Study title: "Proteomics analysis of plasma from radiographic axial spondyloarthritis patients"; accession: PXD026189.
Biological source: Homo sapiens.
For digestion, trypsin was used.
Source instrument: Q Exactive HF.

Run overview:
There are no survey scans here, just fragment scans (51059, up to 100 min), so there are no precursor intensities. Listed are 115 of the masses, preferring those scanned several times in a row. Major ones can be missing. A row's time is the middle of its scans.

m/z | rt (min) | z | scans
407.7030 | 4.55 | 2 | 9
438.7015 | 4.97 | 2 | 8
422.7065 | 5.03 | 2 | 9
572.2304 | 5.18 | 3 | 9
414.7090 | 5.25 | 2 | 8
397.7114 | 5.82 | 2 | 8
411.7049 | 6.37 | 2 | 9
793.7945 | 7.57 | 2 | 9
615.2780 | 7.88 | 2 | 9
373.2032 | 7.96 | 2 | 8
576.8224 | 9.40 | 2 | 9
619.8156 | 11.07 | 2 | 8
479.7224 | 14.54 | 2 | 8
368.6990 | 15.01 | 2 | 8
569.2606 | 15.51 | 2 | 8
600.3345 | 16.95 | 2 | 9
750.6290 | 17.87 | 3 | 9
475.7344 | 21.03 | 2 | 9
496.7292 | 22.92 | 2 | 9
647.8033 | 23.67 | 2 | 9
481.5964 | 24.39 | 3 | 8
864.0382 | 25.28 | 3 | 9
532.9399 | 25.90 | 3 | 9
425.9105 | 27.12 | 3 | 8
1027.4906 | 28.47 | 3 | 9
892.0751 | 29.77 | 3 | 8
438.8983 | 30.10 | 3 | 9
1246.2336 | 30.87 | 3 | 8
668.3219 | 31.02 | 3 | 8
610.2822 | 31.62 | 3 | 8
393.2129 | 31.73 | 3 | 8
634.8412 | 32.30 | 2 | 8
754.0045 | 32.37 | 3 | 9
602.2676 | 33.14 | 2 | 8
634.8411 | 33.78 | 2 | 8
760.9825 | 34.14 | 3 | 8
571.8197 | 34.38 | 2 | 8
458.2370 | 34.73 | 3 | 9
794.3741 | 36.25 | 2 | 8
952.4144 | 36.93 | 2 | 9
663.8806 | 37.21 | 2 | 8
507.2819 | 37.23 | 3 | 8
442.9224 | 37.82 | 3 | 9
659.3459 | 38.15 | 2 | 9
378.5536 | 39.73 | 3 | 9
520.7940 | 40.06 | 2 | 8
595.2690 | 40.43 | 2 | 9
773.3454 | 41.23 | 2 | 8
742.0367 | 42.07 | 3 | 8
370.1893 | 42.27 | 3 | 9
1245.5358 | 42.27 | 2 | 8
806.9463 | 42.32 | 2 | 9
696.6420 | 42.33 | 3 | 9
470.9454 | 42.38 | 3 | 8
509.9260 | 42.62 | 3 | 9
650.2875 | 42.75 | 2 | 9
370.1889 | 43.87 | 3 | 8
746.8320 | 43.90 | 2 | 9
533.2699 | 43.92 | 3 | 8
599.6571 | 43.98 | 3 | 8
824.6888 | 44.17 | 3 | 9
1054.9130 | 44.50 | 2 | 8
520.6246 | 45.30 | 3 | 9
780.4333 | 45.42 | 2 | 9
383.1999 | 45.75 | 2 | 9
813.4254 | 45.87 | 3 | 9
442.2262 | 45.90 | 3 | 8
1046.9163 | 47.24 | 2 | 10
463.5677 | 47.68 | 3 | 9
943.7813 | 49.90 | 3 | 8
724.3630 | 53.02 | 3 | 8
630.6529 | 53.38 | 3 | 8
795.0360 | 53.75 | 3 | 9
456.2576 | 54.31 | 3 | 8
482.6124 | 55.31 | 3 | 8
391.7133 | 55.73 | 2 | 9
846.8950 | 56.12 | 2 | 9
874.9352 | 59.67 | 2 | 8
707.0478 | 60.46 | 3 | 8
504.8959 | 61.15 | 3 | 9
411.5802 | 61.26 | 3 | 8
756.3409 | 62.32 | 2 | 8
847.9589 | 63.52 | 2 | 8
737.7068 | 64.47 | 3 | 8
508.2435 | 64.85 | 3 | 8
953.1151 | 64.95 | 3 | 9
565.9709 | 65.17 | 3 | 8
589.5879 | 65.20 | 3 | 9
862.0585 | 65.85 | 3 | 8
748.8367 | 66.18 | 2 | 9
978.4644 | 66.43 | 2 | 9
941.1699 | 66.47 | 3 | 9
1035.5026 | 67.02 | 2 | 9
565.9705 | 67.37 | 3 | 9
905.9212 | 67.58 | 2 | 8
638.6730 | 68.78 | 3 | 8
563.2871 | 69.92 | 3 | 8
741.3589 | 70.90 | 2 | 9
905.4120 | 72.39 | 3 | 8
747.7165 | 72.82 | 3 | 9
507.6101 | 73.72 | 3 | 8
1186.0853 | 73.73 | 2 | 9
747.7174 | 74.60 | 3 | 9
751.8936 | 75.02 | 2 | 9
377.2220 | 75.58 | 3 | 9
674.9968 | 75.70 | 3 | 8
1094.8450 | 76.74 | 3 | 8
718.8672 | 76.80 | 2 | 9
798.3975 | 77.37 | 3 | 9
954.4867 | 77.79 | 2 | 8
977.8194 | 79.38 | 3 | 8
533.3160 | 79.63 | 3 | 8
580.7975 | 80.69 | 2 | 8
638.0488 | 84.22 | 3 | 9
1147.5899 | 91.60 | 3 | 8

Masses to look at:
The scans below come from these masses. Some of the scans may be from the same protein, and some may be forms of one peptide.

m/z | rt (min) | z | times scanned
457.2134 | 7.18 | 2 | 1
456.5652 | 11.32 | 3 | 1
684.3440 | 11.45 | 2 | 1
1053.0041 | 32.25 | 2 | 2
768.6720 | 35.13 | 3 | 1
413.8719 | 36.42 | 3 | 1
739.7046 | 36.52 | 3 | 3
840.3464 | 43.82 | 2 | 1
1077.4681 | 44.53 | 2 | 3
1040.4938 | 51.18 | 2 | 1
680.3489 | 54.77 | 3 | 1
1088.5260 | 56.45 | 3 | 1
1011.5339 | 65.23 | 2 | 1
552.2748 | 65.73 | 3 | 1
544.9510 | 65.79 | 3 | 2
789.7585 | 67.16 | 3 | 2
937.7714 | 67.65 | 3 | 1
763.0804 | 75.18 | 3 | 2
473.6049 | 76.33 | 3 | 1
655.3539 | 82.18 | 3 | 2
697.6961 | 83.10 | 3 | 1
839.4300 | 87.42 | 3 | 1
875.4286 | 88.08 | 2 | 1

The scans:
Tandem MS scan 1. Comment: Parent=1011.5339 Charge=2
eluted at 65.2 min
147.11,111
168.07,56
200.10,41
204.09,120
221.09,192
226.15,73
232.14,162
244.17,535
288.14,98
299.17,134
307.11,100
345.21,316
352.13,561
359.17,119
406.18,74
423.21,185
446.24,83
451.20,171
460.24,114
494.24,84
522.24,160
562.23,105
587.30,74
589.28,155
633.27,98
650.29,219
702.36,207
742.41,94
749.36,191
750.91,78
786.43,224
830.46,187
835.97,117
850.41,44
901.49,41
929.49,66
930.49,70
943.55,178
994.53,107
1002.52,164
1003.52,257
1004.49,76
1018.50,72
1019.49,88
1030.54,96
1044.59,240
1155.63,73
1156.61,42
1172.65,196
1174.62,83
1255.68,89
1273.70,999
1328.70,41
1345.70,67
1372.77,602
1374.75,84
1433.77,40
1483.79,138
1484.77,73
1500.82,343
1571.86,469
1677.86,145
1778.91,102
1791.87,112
Possible peptides:
  YGMVAQVTQTLKLEDTPK (very high)
Source protein: Apolipoprotein B-100 (APOB, P04114)
Matched peaks: y1 (147.11) | y2 (244.17) | y3 (345.21) | y4 (460.24) | y5 (589.28) | y6 (702.36) | y7 (830.46) | y8 (943.55) | y9 (1044.59) | y10 (1172.65) | y11 (1273.70) | y12 (1372.77) | y13 (1500.82) | y14 (1571.86) | y14++ (786.43) | y15++ (835.97) | y16++ (901.49) | b2 (221.09) | b3 (352.13) | b4 (451.20) | b5 (522.24) | b6 (650.29) | b7 (749.36) | b8 (850.41) | b13 (1433.77) | b15 (1677.86) | b16 (1778.91) | y2-H2O (226.15) | y10-NH3 (1155.63) | y11-H2O (1255.68) | y13-NH3 (1483.79) | y13-NH3++ (742.41) | b6-NH3 (633.27) | a5 (494.24) | p-H2O++ (1002.52) | internal-AQ (200.10) | internal-GMV (288.14) | internal-VAQ (299.17) | internal-GMVA (359.17)

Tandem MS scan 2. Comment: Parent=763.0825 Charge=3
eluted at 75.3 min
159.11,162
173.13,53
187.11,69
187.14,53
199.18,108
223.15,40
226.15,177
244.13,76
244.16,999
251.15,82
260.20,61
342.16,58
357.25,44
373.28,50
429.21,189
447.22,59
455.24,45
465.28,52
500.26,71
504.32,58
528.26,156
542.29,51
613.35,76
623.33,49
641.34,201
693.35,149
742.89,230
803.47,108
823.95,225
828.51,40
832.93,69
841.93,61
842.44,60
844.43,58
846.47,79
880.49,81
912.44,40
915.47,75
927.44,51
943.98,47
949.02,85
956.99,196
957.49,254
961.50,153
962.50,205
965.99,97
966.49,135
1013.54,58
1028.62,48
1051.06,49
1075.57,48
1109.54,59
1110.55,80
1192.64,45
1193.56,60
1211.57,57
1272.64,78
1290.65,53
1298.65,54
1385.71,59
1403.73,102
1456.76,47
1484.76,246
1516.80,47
Possible peptides:
  SVGFHLPSREFQVPTFTIPK (very high)
Source protein: Apolipoprotein B-100 (APOB, P04114)
Matched peaks: y2 (244.16) | y3 (357.25) | y7 (803.47) | y14++ (823.95) | y15++ (880.49) | y16++ (949.02) | y18++ (1051.06) | b2 (187.11) | b3 (244.13) | b5 (528.26) | b6 (641.34) | b12 (1385.71) | b12++ (693.35) | b13 (1484.76) | b13++ (742.89) | b15++ (841.93) | b16++ (915.47) | b17++ (965.99) | y2-H2O (226.15) | b6-H2O (623.33) | b15-H2O++ (832.93) | b17-H2O++ (956.99) | b17-NH3++ (957.49) | b18-H2O++ (1013.54) | a2 (159.11) | a5 (500.26) | a6 (613.35) | a13 (1456.76) | internal-HL-CO (223.15) | internal-HL (251.15) | internal-GFH (342.16) | internal-GFHL (455.24) | b17++ isotope (966.49)

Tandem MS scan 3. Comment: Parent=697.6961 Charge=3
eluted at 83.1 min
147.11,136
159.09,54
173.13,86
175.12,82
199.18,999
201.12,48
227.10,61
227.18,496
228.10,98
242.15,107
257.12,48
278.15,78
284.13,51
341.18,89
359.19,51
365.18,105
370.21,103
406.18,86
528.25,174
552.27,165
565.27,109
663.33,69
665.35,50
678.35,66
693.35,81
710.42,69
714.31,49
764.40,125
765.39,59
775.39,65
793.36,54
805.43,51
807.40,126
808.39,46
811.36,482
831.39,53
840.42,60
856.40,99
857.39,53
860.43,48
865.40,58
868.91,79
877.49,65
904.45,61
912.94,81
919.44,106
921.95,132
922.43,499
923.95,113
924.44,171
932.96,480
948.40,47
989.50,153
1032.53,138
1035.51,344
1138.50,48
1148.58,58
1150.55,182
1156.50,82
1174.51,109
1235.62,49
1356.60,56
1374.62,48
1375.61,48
Possible peptides:
  ILGEELGFASLHDLQLLGK plus a calcium ion in place of two protons (+37.947 Da), site not determined (very low)
Source protein: Apolipoprotein B-100 (APOB, P04114), if the peptide is right
Matched peaks: y1 (147.11) | y16++ (904.45) | y17++ (932.96) | y18++ (989.50) | b2 (227.18) | b15++ (831.39) | y17-H2O++ (923.95) | y17-NH3++ (924.44) | b11-H2O (1150.55) | a2 (199.18)

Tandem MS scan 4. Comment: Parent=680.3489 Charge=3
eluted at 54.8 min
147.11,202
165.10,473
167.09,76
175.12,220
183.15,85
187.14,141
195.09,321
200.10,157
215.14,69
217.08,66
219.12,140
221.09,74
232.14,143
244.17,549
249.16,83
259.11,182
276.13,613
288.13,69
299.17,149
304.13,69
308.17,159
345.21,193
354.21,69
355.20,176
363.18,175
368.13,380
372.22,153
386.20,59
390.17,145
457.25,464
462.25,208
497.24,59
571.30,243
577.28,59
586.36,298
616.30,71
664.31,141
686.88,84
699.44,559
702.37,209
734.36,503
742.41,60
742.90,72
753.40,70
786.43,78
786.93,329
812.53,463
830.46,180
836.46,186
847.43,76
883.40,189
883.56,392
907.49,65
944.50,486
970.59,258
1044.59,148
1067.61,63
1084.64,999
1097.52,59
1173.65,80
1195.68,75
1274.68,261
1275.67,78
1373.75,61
Relative to scan 1, this peptide measures about 16.97 Da heavier. Shared peaks include scan 1's b2, y1, y2, y3, y6, y7 and y9.
Possible peptides:
  YGM(+15.99)VAQVTQ(+0.98)TLKLEDTPK (high)
Source protein: Apolipoprotein B-100 (APOB, P04114)
Matched peaks: y1 (147.11) | y2 (244.17) | y3 (345.21) | y6 (702.37) | y7 (830.46) | y9 (1044.59) | y11 (1274.68) | y12 (1373.75) | y14++ (786.93) | y15++ (836.46) | b2 (221.09) | b3 (368.13) | y13-H2O++ (742.41) | y13-NH3++ (742.90) | b3-CH4SO (304.13) | internal-VAQ (299.17)

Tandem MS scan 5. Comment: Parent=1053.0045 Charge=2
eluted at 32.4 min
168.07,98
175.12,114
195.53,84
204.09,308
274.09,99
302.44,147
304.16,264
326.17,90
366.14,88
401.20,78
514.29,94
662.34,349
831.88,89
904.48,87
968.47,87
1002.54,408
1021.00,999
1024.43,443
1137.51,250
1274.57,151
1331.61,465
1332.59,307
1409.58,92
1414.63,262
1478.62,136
Possible peptides:
  ITEVALM(+15.99)GHLSC(+57.02)DTKEER (very high)
Source protein: Apolipoprotein B-100 (APOB, P04114)
Matched peaks: y1 (175.12) | y2 (304.16) | y5 (662.34) | y8 (1024.43) | y9 (1137.51) | y10 (1274.57) | y11 (1331.61) | y12 (1478.62) | y14++ (831.88) | b5 (514.29) | b9 (968.47) | y12-CH4SO (1414.63) | b3-H2O (326.17) | b9-CH4SO (904.48) | p-CH4SO++ (1021.00) | internal-TEVA (401.20)

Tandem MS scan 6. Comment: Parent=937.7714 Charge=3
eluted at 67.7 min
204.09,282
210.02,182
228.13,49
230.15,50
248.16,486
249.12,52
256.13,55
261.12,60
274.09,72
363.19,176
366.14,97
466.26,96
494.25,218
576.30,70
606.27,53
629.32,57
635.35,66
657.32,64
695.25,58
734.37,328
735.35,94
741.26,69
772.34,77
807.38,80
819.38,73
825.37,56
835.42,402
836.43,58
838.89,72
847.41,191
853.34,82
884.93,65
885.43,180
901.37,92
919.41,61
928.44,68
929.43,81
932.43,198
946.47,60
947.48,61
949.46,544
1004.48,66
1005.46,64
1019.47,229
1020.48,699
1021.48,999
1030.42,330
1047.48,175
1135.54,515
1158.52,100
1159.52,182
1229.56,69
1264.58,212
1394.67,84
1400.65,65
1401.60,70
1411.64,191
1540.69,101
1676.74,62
Possible peptides:
  VAWHYDEEKIEFEWNTGTNVDTK (very high)
Source protein: Apolipoprotein B-100 (APOB, P04114)
Matched peaks: y2 (248.16) | y3 (363.19) | y5 (576.30) | y7 (734.37) | y8 (835.42) | y9 (949.46) | y10 (1135.54) | y11 (1264.58) | y12 (1411.64) | y13 (1540.69) | y17++ (1020.48) | y19++ (1159.52) | b4 (494.25) | b5 (657.32) | b6 (772.34) | b7 (901.37) | b8 (1030.42) | b9 (1158.52) | b11 (1400.65) | b13 (1676.74) | b13++ (838.89) | y2-H2O (230.15) | y9-NH3 (932.43) | a4 (466.26) | a5 (629.32)

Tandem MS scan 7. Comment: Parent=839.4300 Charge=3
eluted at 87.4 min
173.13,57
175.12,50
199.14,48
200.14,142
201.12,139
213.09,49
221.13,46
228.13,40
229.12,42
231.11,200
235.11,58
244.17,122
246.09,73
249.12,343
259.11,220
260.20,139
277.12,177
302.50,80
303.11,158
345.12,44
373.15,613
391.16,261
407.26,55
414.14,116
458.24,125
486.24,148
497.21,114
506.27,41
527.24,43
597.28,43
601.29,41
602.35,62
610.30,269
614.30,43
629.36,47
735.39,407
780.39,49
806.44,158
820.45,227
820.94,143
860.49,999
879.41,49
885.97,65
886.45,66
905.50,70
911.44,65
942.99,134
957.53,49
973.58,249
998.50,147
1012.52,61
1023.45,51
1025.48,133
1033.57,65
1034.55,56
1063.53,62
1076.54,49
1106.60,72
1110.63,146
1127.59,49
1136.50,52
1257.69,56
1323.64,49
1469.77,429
Possible peptides:
  EFNLQNMGLPDFHIPENLFLK (very high)
Source protein: Apolipoprotein B-100 (APOB, P04114)
Matched peaks: y2 (260.20) | y3 (407.26) | y7 (860.49) | y8 (973.58) | y9 (1110.63) | y10 (1257.69) | y10++ (629.36) | y12 (1469.77) | y12++ (735.39) | y14++ (820.45) | y15++ (885.97) | y16++ (942.99) | b2 (277.12) | b3 (391.16) | y17-NH3++ (998.50) | b2-H2O (259.11) | b3-H2O (373.15) | b4-H2O (486.24) | b5-H2O (614.30) | a2 (249.12) | internal-NL-CO (200.14) | internal-PD (213.09) | internal-NL (228.13) | internal-NM (246.09) | internal-NMG (303.11) | internal-PENLF (601.29) | internal-PDFHI (610.30)

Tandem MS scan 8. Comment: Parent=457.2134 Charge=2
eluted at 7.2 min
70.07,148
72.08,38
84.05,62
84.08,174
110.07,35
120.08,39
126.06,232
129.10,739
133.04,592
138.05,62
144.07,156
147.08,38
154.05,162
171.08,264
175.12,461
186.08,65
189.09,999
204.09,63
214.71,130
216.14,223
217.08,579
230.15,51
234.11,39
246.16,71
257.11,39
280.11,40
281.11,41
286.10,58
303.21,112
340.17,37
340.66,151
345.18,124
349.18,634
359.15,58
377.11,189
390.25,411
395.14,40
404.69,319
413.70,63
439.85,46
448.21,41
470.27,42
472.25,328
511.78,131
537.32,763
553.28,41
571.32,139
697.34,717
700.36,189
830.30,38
Possible peptides:
  SEC(+57.02)FSKR (very high)
Source protein: Attractin (ATRN, O75882)
Matched peaks: y1 (175.12) | y2 (303.21) | y3 (390.25) | y4 (537.32) | y5 (697.34) | y5++ (349.18) | y6++ (413.70) | b2 (217.08) | b3 (377.11) | y5-H2O++ (340.17) | y5-NH3++ (340.66) | y6-H2O++ (404.69) | a2 (189.09) | internal-SK (216.14) | internal-C(+57.02)FS (395.14) | E-H2O immonium (84.05) | K-NH3 immonium (84.08) | F immonium (120.08) | C(cam) immonium (133.04)

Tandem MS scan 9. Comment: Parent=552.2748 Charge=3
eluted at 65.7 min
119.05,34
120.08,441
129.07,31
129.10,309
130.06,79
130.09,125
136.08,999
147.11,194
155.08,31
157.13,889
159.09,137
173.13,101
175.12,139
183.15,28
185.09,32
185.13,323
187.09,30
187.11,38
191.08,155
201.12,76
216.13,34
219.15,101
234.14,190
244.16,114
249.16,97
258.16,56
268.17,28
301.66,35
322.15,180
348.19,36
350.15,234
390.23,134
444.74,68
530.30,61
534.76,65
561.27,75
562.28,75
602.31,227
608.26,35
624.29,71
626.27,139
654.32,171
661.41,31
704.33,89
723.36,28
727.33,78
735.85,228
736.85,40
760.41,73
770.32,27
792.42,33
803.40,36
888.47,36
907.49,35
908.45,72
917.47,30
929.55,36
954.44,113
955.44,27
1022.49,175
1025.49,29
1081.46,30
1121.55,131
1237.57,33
Possible peptides:
  ALYWVNGQVPDGVSK plus a sodium ion in place of a proton (+21.982 Da), site not determined (high)
Source protein: Apolipoprotein B-100 (APOB, P04114)
Matched peaks: y1 (147.11) | y2 (234.14) | y4 (390.23) | y6 (624.29) | y7 (723.36) | y9 (908.45) | y10 (1022.49) | y11 (1121.55) | y11++ (561.27) | y12++ (654.32) | y13++ (735.85) | b2 (185.13) | b3 (348.19) | y1-H2O (129.10) | y1-NH3 (130.09) | y2-H2O (216.13) | y4-NH3++ (187.11) | y13-NH3++ (727.33) | a2 (157.13) | internal-YW-CO (322.15) | internal-YW (350.15) | Y immonium (136.08) | W immonium (159.09)

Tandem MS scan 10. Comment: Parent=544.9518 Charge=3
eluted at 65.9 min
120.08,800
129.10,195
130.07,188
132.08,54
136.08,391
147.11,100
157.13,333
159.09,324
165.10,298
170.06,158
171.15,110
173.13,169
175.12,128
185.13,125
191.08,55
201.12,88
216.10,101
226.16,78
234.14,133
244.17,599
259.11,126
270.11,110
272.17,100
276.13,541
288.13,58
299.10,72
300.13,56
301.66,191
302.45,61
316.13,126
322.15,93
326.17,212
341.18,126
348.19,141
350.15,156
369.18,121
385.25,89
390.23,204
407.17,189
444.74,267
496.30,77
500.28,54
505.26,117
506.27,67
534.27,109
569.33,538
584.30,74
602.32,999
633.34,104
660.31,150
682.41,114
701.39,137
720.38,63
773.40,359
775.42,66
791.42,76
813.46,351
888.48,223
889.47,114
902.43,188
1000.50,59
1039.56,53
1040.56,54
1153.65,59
Relative to scan 9, this peptide measures about 21.97 Da lighter. Shared peaks include scan 9's b2, b3, y1, y2 and y4. Shifted by that mass: that scan's y6 to 602.32, y7 to 701.39, y10 to 1000.50.
Possible peptides:
  ALYWVNGQVPDGVSK (very high)
Source protein: Apolipoprotein B-100 (APOB, P04114)
Matched peaks: y1 (147.11) | y2 (234.14) | y4 (390.23) | y5 (505.26) | y6 (602.32) | y6++ (301.66) | y7 (701.39) | y10 (1000.50) | b2 (185.13) | b3 (348.19) | b4 (534.27) | b5 (633.34) | y1-H2O (129.10) | y6-H2O (584.30) | a2 (157.13) | internal-PDG (270.11) | internal-NGQ (300.13) | internal-VPDG (369.18) | Y immonium (136.08) | W immonium (159.09)
Probable second peptide in the scan: FQMIPLDPK, 2+, precursor 544.79. Ions: y2 (244.17) | b2 (276.13) | b3 (407.17) | y5 (569.33) | y6 (682.41) | y7 (813.46)

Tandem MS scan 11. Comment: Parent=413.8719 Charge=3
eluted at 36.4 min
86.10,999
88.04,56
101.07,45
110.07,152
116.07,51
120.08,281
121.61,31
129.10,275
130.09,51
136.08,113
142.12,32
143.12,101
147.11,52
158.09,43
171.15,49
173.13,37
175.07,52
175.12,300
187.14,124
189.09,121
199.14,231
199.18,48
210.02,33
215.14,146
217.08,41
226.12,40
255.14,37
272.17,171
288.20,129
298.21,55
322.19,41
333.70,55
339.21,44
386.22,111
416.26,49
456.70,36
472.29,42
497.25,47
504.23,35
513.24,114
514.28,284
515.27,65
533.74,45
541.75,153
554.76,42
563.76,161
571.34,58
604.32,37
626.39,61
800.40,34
Possible peptides:
  LTISEQNIQR, carrying a calcium ion in place of two protons (+37.947 Da) at an undetermined site (high)
Source protein: Apolipoprotein B-100 (APOB, P04114)
Matched peaks: y1 (175.12) | y3 (416.26) | y7++ (456.70) | y8++ (513.24) | y9++ (563.76) | b2 (215.14) | y1-NH3 (158.09) | y8-H2O++ (504.23) | y9-H2O++ (554.76) | a2 (187.14) | L/I immonium (86.10) | Q immonium (101.07)

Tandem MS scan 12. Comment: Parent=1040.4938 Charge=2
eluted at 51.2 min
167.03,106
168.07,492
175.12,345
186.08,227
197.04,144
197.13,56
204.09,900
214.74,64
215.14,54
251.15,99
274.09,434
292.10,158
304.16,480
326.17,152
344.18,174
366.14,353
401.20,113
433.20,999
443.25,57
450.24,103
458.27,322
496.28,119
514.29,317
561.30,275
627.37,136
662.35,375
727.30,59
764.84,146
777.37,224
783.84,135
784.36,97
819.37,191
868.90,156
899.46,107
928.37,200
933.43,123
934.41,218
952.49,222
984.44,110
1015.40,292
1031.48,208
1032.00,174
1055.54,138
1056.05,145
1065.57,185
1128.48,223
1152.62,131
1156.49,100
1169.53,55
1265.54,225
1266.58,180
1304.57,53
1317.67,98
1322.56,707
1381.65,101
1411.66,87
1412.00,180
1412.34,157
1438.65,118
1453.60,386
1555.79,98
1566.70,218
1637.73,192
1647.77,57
Against scan 5, this peptide measures about 25.02 Da lighter. Shared peaks include scan 5's b5, y1, y2 and y5. Shifted by that mass, divided by the ion's charge: that scan's y12 to 1453.60, y14++ to 819.37.
Possible peptides:
  ITEVALMGHLSC(+47.98)DTKEER (high)
Source protein: Apolipoprotein B-100 (APOB, P04114)
Matched peaks: y1 (175.12) | y2 (304.16) | y3 (433.20) | y4 (561.30) | y5 (662.35) | y6 (777.37) | y7 (928.37) | y8 (1015.40) | y9 (1128.48) | y10 (1265.54) | y11 (1322.56) | y12 (1453.60) | y12++ (727.30) | y13 (1566.70) | y13++ (783.84) | y14 (1637.73) | y14++ (819.37) | y15++ (868.90) | y16++ (933.43) | b2 (215.14) | b3 (344.18) | b4 (443.25) | b5 (514.29) | b6 (627.37) | b9 (952.49) | b10 (1065.57) | b11 (1152.62) | b15 (1647.77) | b2-H2O (197.13) | b3-H2O (326.17) | b5-H2O (496.28) | p-H2O++ (1031.48) | internal-HL (251.15) | internal-TEVA (401.20)

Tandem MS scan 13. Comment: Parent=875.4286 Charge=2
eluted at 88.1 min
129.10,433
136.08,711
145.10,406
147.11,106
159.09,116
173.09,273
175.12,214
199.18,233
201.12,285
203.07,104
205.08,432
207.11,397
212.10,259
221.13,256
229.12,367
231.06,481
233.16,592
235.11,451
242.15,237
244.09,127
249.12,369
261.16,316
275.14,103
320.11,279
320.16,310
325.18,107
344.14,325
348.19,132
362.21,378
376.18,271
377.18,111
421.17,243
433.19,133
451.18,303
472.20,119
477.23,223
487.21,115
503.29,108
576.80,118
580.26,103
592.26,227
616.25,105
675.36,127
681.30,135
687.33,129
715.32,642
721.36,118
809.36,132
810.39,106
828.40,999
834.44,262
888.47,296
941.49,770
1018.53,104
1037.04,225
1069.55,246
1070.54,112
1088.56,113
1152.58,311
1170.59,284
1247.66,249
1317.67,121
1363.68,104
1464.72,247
Possible peptides:
  DKDQEVLLQTFLDDA (very high)
Source protein: Apolipoprotein B-100 (APOB, P04114)
Matched peaks: y2 (205.08) | y3 (320.11) | y4 (433.19) | y5 (580.26) | y6 (681.30) | y7 (809.36) | b4 (487.21) | b5 (616.25) | b6 (715.32) | b7 (828.40) | b8 (941.49) | b9 (1069.55) | b10 (1170.59) | b11 (1317.67) | b7-H2O (810.39) | b10-H2O (1152.58) | b10-H2O++ (576.80) | a6 (687.33) | internal-LDD (344.14) | internal-TFL (362.21) | internal-FLD (376.18) | internal-QTF (377.18) | internal-TFLD (477.23)

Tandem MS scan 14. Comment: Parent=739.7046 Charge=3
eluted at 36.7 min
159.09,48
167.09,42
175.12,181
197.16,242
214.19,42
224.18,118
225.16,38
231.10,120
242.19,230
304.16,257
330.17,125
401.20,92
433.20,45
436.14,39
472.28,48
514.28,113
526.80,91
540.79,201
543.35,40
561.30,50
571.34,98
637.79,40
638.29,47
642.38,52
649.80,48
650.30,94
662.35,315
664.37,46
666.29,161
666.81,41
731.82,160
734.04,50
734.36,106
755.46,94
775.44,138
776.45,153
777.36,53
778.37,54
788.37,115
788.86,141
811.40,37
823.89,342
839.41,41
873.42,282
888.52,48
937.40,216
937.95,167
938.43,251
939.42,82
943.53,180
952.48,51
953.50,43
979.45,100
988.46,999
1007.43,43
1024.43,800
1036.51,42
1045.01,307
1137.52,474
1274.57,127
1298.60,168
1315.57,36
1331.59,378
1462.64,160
Against scan 5, the neutral mass is about 112.10 Da heavier. Recurring here: scan 5's y1, y2, y5, y8, y9, y10 and y11.
Possible peptides:
  KITEVALMGHLSC(+57.02)DTKEER (very high)
Source protein: Apolipoprotein B-100 (APOB, P04114)
Matched peaks: y1 (175.12) | y2 (304.16) | y3 (433.20) | y4 (561.30) | y5 (662.35) | y6 (777.36) | y7 (937.40) | y8 (1024.43) | y9 (1137.52) | y10 (1274.57) | y10++ (637.79) | y11 (1331.59) | y11++ (666.29) | y12 (1462.64) | y12++ (731.82) | y13++ (788.37) | y14++ (823.89) | y15++ (873.42) | y16++ (937.95) | y17++ (988.46) | y18++ (1045.01) | b2 (242.19) | b4 (472.28) | b5 (571.34) | b6 (642.38) | b7 (755.46) | b9 (943.53) | b10++ (540.79) | b14++ (778.37) | y17-H2O++ (979.45) | b2-H2O (224.18) | b2-NH3 (225.16) | a2 (214.19) | a5 (543.35) | p-NH3+++ (734.04) | internal-TE (231.10) | internal-TEV (330.17) | internal-TEVA (401.20) | y10++ isotope (638.29) | p-NH3+++ isotope (734.36) | y13++ isotope (788.86)

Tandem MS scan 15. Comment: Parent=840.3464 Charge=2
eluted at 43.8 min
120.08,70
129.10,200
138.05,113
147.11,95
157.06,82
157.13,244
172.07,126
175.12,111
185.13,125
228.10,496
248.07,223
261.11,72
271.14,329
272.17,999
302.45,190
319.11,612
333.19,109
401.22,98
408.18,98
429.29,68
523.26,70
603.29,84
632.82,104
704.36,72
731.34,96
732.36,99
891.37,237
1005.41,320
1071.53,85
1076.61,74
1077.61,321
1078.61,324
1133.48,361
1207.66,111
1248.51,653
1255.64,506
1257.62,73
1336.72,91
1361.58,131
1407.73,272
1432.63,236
Possible peptides:
  SC(+57.02)ALDQNC(+57.02)QW(+15.99)EPR (high)
Source protein: Attractin (ATRN, O75882)
Matched peaks: y1 (175.12) | y2 (272.17) | y3 (401.22) | y4 (603.29) | y5 (731.34) | y6 (891.37) | y7 (1005.41) | y8 (1133.48) | y9 (1248.51) | y10 (1361.58) | y11 (1432.63) | b2 (248.07) | b3 (319.11) | internal-AL-CO (157.13) | internal-AL (185.13)

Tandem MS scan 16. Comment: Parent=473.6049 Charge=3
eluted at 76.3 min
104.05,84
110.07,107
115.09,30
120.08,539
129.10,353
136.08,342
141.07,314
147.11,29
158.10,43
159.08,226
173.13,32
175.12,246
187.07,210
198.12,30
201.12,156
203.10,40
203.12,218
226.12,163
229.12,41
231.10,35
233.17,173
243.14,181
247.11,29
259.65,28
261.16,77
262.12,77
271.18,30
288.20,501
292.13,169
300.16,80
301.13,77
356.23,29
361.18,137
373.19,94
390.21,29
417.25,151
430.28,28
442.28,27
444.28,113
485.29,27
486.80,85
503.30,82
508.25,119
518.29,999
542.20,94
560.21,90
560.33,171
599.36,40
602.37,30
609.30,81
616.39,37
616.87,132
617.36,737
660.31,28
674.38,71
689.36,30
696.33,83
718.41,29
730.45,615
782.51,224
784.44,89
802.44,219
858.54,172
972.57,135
Possible peptides:
  AN(+0.98)LFNKLVTELR (very high)
Source protein: Apolipoprotein B-100 (APOB, P04114)
Matched peaks: y1 (175.12) | y2 (288.20) | y3 (417.25) | y4 (518.29) | y4++ (259.65) | y5 (617.36) | y6 (730.45) | y7 (858.54) | y8++ (486.80) | y9++ (560.33) | y10++ (616.87) | y11++ (674.38) | b2 (187.07) | b3 (300.16) | b6 (689.36) | b7 (802.44) | y2-NH3 (271.18) | b7-H2O (784.44) | a2 (159.08) | internal-VT-CO (173.13) | internal-VT (201.12) | internal-TE-CO (203.10) | internal-N(+0.98)L (229.12) | internal-TE (231.10) | internal-LF-CO (233.17) | internal-NK (243.14) | internal-LF (261.16) | internal-FN (262.12) | internal-NKL (356.23) | internal-FNK (390.21) | internal-LFNK (503.30) | F immonium (120.08)

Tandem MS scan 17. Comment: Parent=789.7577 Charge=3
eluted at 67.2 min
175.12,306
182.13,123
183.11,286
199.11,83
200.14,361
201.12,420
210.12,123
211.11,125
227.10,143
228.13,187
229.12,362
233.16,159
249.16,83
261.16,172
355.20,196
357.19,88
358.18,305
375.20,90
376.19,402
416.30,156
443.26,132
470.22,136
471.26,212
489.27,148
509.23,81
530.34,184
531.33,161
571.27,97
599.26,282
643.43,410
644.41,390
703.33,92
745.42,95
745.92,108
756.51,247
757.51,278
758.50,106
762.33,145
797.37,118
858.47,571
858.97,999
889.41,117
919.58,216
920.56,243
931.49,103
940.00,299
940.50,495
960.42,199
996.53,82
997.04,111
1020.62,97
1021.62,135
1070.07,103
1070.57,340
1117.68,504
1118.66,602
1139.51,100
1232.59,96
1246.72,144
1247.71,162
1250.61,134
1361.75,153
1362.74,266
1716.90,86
Possible peptides:
  QVFLYPEKDEPTYILN(+0.98)IKR (very low)
  Q(+0.98)VFLYPEKDEPTYILNIKR (very low)
The site of the modification is ambiguous.
Source protein: Apolipoprotein B-100 (APOB, P04114), if the peptide is right
Matched peaks (top candidate): y1 (175.12) | y3 (416.30) | y4 (531.33) | y5 (644.41) | y6 (757.51) | y7 (920.56) | y8 (1021.62) | y9 (1118.66) | y10 (1247.71) | y11 (1362.74) | y12++ (745.92) | y14 (1716.90) | y14++ (858.97) | y15++ (940.50) | y16++ (997.04) | y17++ (1070.57) | b2 (228.13) | b3 (375.20) | y15-H2O++ (931.49) | b2-H2O (210.12) | b2-NH3 (211.11) | b3-H2O (357.19) | b3-NH3 (358.18) | b4-NH3 (471.26) | b10-NH3 (1232.59) | b13-NH3++ (797.37) | a2 (200.14) | internal-PT (199.11) | internal-LN(+0.98)-CO (201.12) | internal-PE (227.10) | internal-LN(+0.98) (229.12) | internal-FL-CO (233.16) | internal-FL (261.16) | internal-PEK (355.20)

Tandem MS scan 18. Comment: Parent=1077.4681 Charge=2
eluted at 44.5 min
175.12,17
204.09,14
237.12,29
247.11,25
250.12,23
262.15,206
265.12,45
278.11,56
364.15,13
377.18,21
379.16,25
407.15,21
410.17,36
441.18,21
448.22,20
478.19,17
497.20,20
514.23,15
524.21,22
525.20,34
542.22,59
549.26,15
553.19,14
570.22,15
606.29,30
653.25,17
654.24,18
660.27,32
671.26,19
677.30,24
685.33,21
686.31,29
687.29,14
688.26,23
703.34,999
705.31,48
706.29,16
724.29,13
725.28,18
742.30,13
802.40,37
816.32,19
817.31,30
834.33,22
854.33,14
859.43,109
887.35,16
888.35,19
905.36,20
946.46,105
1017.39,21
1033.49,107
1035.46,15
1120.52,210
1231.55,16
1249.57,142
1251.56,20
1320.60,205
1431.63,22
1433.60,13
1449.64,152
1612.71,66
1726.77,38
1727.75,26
Possible peptides:
  YTYNYEAESSSGVPGTADSR (very high)
Source protein: Apolipoprotein B-100 (APOB, P04114)
Matched peaks: y1 (175.12) | y2 (262.15) | y3 (377.18) | y4 (448.22) | y5 (549.26) | y6 (606.29) | y7 (703.34) | y8 (802.40) | y9 (859.43) | y10 (946.46) | y11 (1033.49) | y12 (1120.52) | y13 (1249.57) | y14 (1320.60) | y15 (1449.64) | y16 (1612.71) | b2 (265.12) | b4 (542.22) | b6 (834.33) | b7 (905.36) | y7-H2O (685.33) | y7-NH3 (686.31) | y13-H2O (1231.55) | y15-H2O (1431.63) | b2-H2O (247.11) | b3-H2O (410.17) | b4-H2O (524.21) | b4-NH3 (525.20) | b5-NH3 (688.26) | b6-H2O (816.32) | b6-NH3 (817.31) | b7-H2O (887.35) | b7-NH3 (888.35) | b8-NH3 (1017.39) | b13-H2O (1433.60) | a2 (237.12) | a4 (514.23) | internal-YN-CO (250.12) | internal-YN (278.11) | internal-YEA (364.15) | internal-TYN (379.16) | internal-NYE (407.15) | internal-YNY (441.18) | internal-NYEA (478.19) | internal-YNYE (570.22)

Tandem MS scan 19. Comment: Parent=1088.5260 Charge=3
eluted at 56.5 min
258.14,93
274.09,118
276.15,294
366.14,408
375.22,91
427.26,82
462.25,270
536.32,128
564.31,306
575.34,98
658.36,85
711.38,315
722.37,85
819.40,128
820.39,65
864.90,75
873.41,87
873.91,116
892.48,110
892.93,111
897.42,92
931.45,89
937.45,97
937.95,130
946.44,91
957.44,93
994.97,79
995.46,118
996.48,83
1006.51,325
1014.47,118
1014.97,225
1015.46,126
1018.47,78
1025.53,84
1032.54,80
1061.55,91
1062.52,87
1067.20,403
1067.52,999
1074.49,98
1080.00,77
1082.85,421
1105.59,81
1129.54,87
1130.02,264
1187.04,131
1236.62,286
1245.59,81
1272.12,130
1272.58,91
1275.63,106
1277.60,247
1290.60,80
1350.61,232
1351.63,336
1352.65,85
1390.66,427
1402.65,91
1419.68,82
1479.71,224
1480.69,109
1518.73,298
Possible peptides:
  VLVDHFGYTKDDKHEQDMVNGIM(+15.99)LSVEK (very high)
Source protein: Apolipoprotein B-100 (APOB, P04114)
Matched peaks: y2 (276.15) | y3 (375.22) | y4 (462.25) | y5 (575.34) | y6 (722.37) | y8 (892.48) | y9 (1006.51) | y10 (1105.59) | y11 (1236.62) | y13 (1479.71) | y15++ (873.41) | y16++ (937.45) | y17++ (994.97) | y23++ (1350.61) | b4 (427.26) | b5 (564.31) | b6 (711.38) | b8 (931.45) | b11 (1275.63) | b12 (1390.66) | b13 (1518.73) | b15++ (892.93) | b17++ (1014.47) | b18++ (1080.00) | b19++ (1129.54) | y2-H2O (258.14) | y15-NH3++ (864.90) | b14-H2O++ (819.40) | a5 (536.32) | p-CH4SO+++ (1067.20) | p-NH3+++ (1082.85) | y15++ isotope (873.91) | y16++ isotope (937.95) | b17++ isotope (1014.97) | p-CH4SO+++ isotope (1067.52)

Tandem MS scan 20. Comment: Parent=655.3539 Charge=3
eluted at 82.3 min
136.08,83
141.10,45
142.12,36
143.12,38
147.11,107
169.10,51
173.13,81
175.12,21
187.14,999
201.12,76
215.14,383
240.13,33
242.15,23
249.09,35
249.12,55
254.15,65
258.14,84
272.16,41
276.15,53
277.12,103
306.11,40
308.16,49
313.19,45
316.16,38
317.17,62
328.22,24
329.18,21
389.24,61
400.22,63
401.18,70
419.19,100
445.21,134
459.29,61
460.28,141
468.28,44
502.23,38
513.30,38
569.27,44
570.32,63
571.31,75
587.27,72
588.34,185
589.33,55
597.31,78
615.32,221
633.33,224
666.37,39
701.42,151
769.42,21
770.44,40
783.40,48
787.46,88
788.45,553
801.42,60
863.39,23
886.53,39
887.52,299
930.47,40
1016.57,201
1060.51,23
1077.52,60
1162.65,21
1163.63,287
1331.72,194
Possible peptides:
  TILGTM(+15.99)PAFEVSLQALQK as its M+1 isotope (moderate)
Source protein: Apolipoprotein B-100 (APOB, P04114), if the peptide is right
Matched peaks: y1 (147.11) | y4 (459.29) | y7 (787.46) | y8 (886.53) | y10 (1162.65) | b2 (215.14) | b3 (328.22) | b6 (633.33) | b8 (801.42) | b10 (1077.52) | y2-NH3 (258.14) | y5-NH3 (570.32) | y7-NH3 (770.44) | b5-H2O (468.28) | b6-H2O (615.32) | b8-H2O (783.40) | b9-H2O (930.47) | a2 (187.14) | internal-LGT-H2O (254.15) | internal-LGT (272.16) | internal-GTM(+15.99) (306.11) | internal-LQA (313.19) | internal-PAF (316.16) | internal-SLQ (329.18) | internal-SLQA (400.22) | internal-LGTM(+15.99) (419.19) | internal-PAFE (445.21)

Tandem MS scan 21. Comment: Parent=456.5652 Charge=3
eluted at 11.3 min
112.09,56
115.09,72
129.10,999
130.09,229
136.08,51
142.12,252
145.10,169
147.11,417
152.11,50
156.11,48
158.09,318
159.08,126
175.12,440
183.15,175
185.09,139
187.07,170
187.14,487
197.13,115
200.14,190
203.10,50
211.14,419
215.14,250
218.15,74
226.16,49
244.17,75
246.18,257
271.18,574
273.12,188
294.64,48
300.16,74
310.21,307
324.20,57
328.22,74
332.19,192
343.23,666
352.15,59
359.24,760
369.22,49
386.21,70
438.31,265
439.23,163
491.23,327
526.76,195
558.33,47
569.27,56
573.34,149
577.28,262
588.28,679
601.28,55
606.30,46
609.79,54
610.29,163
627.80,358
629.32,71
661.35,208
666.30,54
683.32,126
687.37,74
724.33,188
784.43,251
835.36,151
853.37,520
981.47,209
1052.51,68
Possible peptides:
  ITTAKENYDNAK (very high)
Source protein: Attractin (ATRN, O75882)
Matched peaks: y1 (147.11) | y2 (218.15) | y3 (332.19) | y5 (610.29) | y6 (724.33) | y7 (853.37) | y8 (981.47) | y8++ (491.23) | y9 (1052.51) | y9++ (526.76) | y10++ (577.28) | y11++ (627.80) | b2 (215.14) | y1-H2O (129.10) | y1-NH3 (130.09) | y2-H2O (200.14) | y7-H2O (835.36) | b2-H2O (197.13) | a2 (187.14) | Y immonium (136.08)

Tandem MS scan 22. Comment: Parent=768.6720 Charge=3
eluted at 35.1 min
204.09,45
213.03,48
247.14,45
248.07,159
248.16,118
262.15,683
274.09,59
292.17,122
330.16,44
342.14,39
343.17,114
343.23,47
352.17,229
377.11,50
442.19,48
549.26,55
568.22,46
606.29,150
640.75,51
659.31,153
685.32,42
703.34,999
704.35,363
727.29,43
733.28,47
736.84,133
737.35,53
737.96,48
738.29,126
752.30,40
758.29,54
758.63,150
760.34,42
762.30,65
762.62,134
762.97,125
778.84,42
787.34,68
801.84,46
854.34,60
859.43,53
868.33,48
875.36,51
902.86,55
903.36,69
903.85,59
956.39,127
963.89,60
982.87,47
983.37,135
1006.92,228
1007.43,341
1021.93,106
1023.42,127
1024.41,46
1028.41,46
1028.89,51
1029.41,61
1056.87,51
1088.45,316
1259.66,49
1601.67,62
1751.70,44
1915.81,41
Possible peptides:
  KYTYNYEAESSSGVPGTADSR and a sodium ion in place of a proton (+21.982 Da), position not fixed by the fragments (low)
Source protein: Apolipoprotein B-100 (APOB, P04114), if the peptide is right
Matched peaks: y2 (262.15) | y5 (549.26) | y6 (606.29) | y7 (703.34) | y7++ (352.17) | y9 (859.43) | y18++ (956.39) | y19++ (1006.92) | y20++ (1088.45) | b2 (292.17) | b14 (1601.67) | b19++ (1021.93) | y7-H2O (685.32) | y7-H2O++ (343.17) | internal-PGTAD (442.19) | y19++ isotope (1007.43)

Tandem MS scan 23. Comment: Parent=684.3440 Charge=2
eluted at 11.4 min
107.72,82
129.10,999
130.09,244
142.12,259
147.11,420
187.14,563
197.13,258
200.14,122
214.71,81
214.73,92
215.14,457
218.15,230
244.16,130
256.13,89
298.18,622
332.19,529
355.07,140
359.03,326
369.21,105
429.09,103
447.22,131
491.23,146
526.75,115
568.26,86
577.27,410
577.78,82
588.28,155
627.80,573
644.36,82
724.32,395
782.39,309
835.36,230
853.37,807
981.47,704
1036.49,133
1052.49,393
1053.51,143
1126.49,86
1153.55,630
Same neutral mass as scan 21, in a different charge state and at about the same time. The peaks in common include scan 21's y6, y7, y8, y8++, y9, y9++, y10++ and y11++.
Possible peptides:
  ITTAKENYDNAK (very high)
Source protein: Attractin (ATRN, O75882)
Matched peaks: y1 (147.11) | y2 (218.15) | y3 (332.19) | y4 (447.22) | y6 (724.32) | y7 (853.37) | y8 (981.47) | y8++ (491.23) | y9 (1052.49) | y9++ (526.75) | y10 (1153.55) | y10++ (577.27) | y11++ (627.80) | b2 (215.14) | b6 (644.36) | b9 (1036.49) | y1-H2O (129.10) | y1-NH3 (130.09) | y2-H2O (200.14) | y7-H2O (835.36) | b2-H2O (197.13) | b3-H2O (298.18) | b4-H2O (369.21) | a2 (187.14)

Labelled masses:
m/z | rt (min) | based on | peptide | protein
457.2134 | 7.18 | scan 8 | SEC(+57.02)FSKR | ATRN
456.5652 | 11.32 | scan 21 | ITTAKENYDNAK | ATRN
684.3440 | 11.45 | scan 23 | ITTAKENYDNAK | ATRN
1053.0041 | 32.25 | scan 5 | ITEVALM(+15.99)GHLSC(+57.02)DTKEER | APOB
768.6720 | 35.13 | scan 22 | KYTYNYEAESSSGVPGTADSR and a sodium ion in place of a proton (+21.982 Da), position not fixed by the fragments (only a guess) | APOB, if the peptide is right
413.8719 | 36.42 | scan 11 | LTISEQNIQR + a calcium ion in place of two protons (+37.947 Da) (site open) | APOB
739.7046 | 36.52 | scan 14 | KITEVALMGHLSC(+57.02)DTKEER | APOB
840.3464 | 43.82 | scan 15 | SC(+57.02)ALDQNC(+57.02)QW(+15.99)EPR | ATRN
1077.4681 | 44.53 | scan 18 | YTYNYEAESSSGVPGTADSR | APOB
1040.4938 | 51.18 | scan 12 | ITEVALMGHLSC(+47.98)DTKEER | APOB
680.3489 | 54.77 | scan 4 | YGM(+15.99)VAQVTQ(+0.98)TLKLEDTPK | APOB
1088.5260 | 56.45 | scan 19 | VLVDHFGYTKDDKHEQDMVNGIM(+15.99)LSVEK | APOB
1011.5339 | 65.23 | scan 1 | YGMVAQVTQTLKLEDTPK | APOB
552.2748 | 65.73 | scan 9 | ALYWVNGQVPDGVSK and a sodium ion in place of a proton (+21.982 Da), position not fixed by the fragments | APOB
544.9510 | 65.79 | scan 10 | ALYWVNGQVPDGVSK | APOB
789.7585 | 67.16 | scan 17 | QVFLYPEKDEPTYILN(+0.98)IKR (only a guess) | APOB, if the peptide is right
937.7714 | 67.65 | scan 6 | VAWHYDEEKIEFEWNTGTNVDTK | APOB
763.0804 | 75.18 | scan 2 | SVGFHLPSREFQVPTFTIPK | APOB
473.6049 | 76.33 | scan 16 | AN(+0.98)LFNKLVTELR | APOB
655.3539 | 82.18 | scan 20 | TILGTM(+15.99)PAFEVSLQALQK as its M+1 isotope (uncertain) | APOB, if the peptide is right
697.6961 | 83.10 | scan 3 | ILGEELGFASLHDLQLLGK plus a calcium ion in place of two protons (+37.947 Da), site not determined (only a guess) | APOB, if the peptide is right
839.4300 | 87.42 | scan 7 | EFNLQNMGLPDFHIPENLFLK | APOB
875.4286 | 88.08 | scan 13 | DKDQEVLLQTFLDDA | APOB

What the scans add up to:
- Scans 1, 2, 4, 5, 6, 7, 9, 10, 11, 12, 13, 14, 16, 18 and 19: 12 peptides of Apolipoprotein B-100 (APOB, P04114). These scans cover residues 52-71, 276-293, 335-356, 538-552, 718-760, 1100-1118, 1165-1187, 1260-1280 and 1325-1344 of its 4563 residues. Scans 3, 17, 20 and 22 may belong here too.
- Scans 8, 15, 21 and 23: 3 peptides of Attractin (ATRN, O75882). These scans cover residues 691-697, 764-776 and 802-813 of its 1429 residues.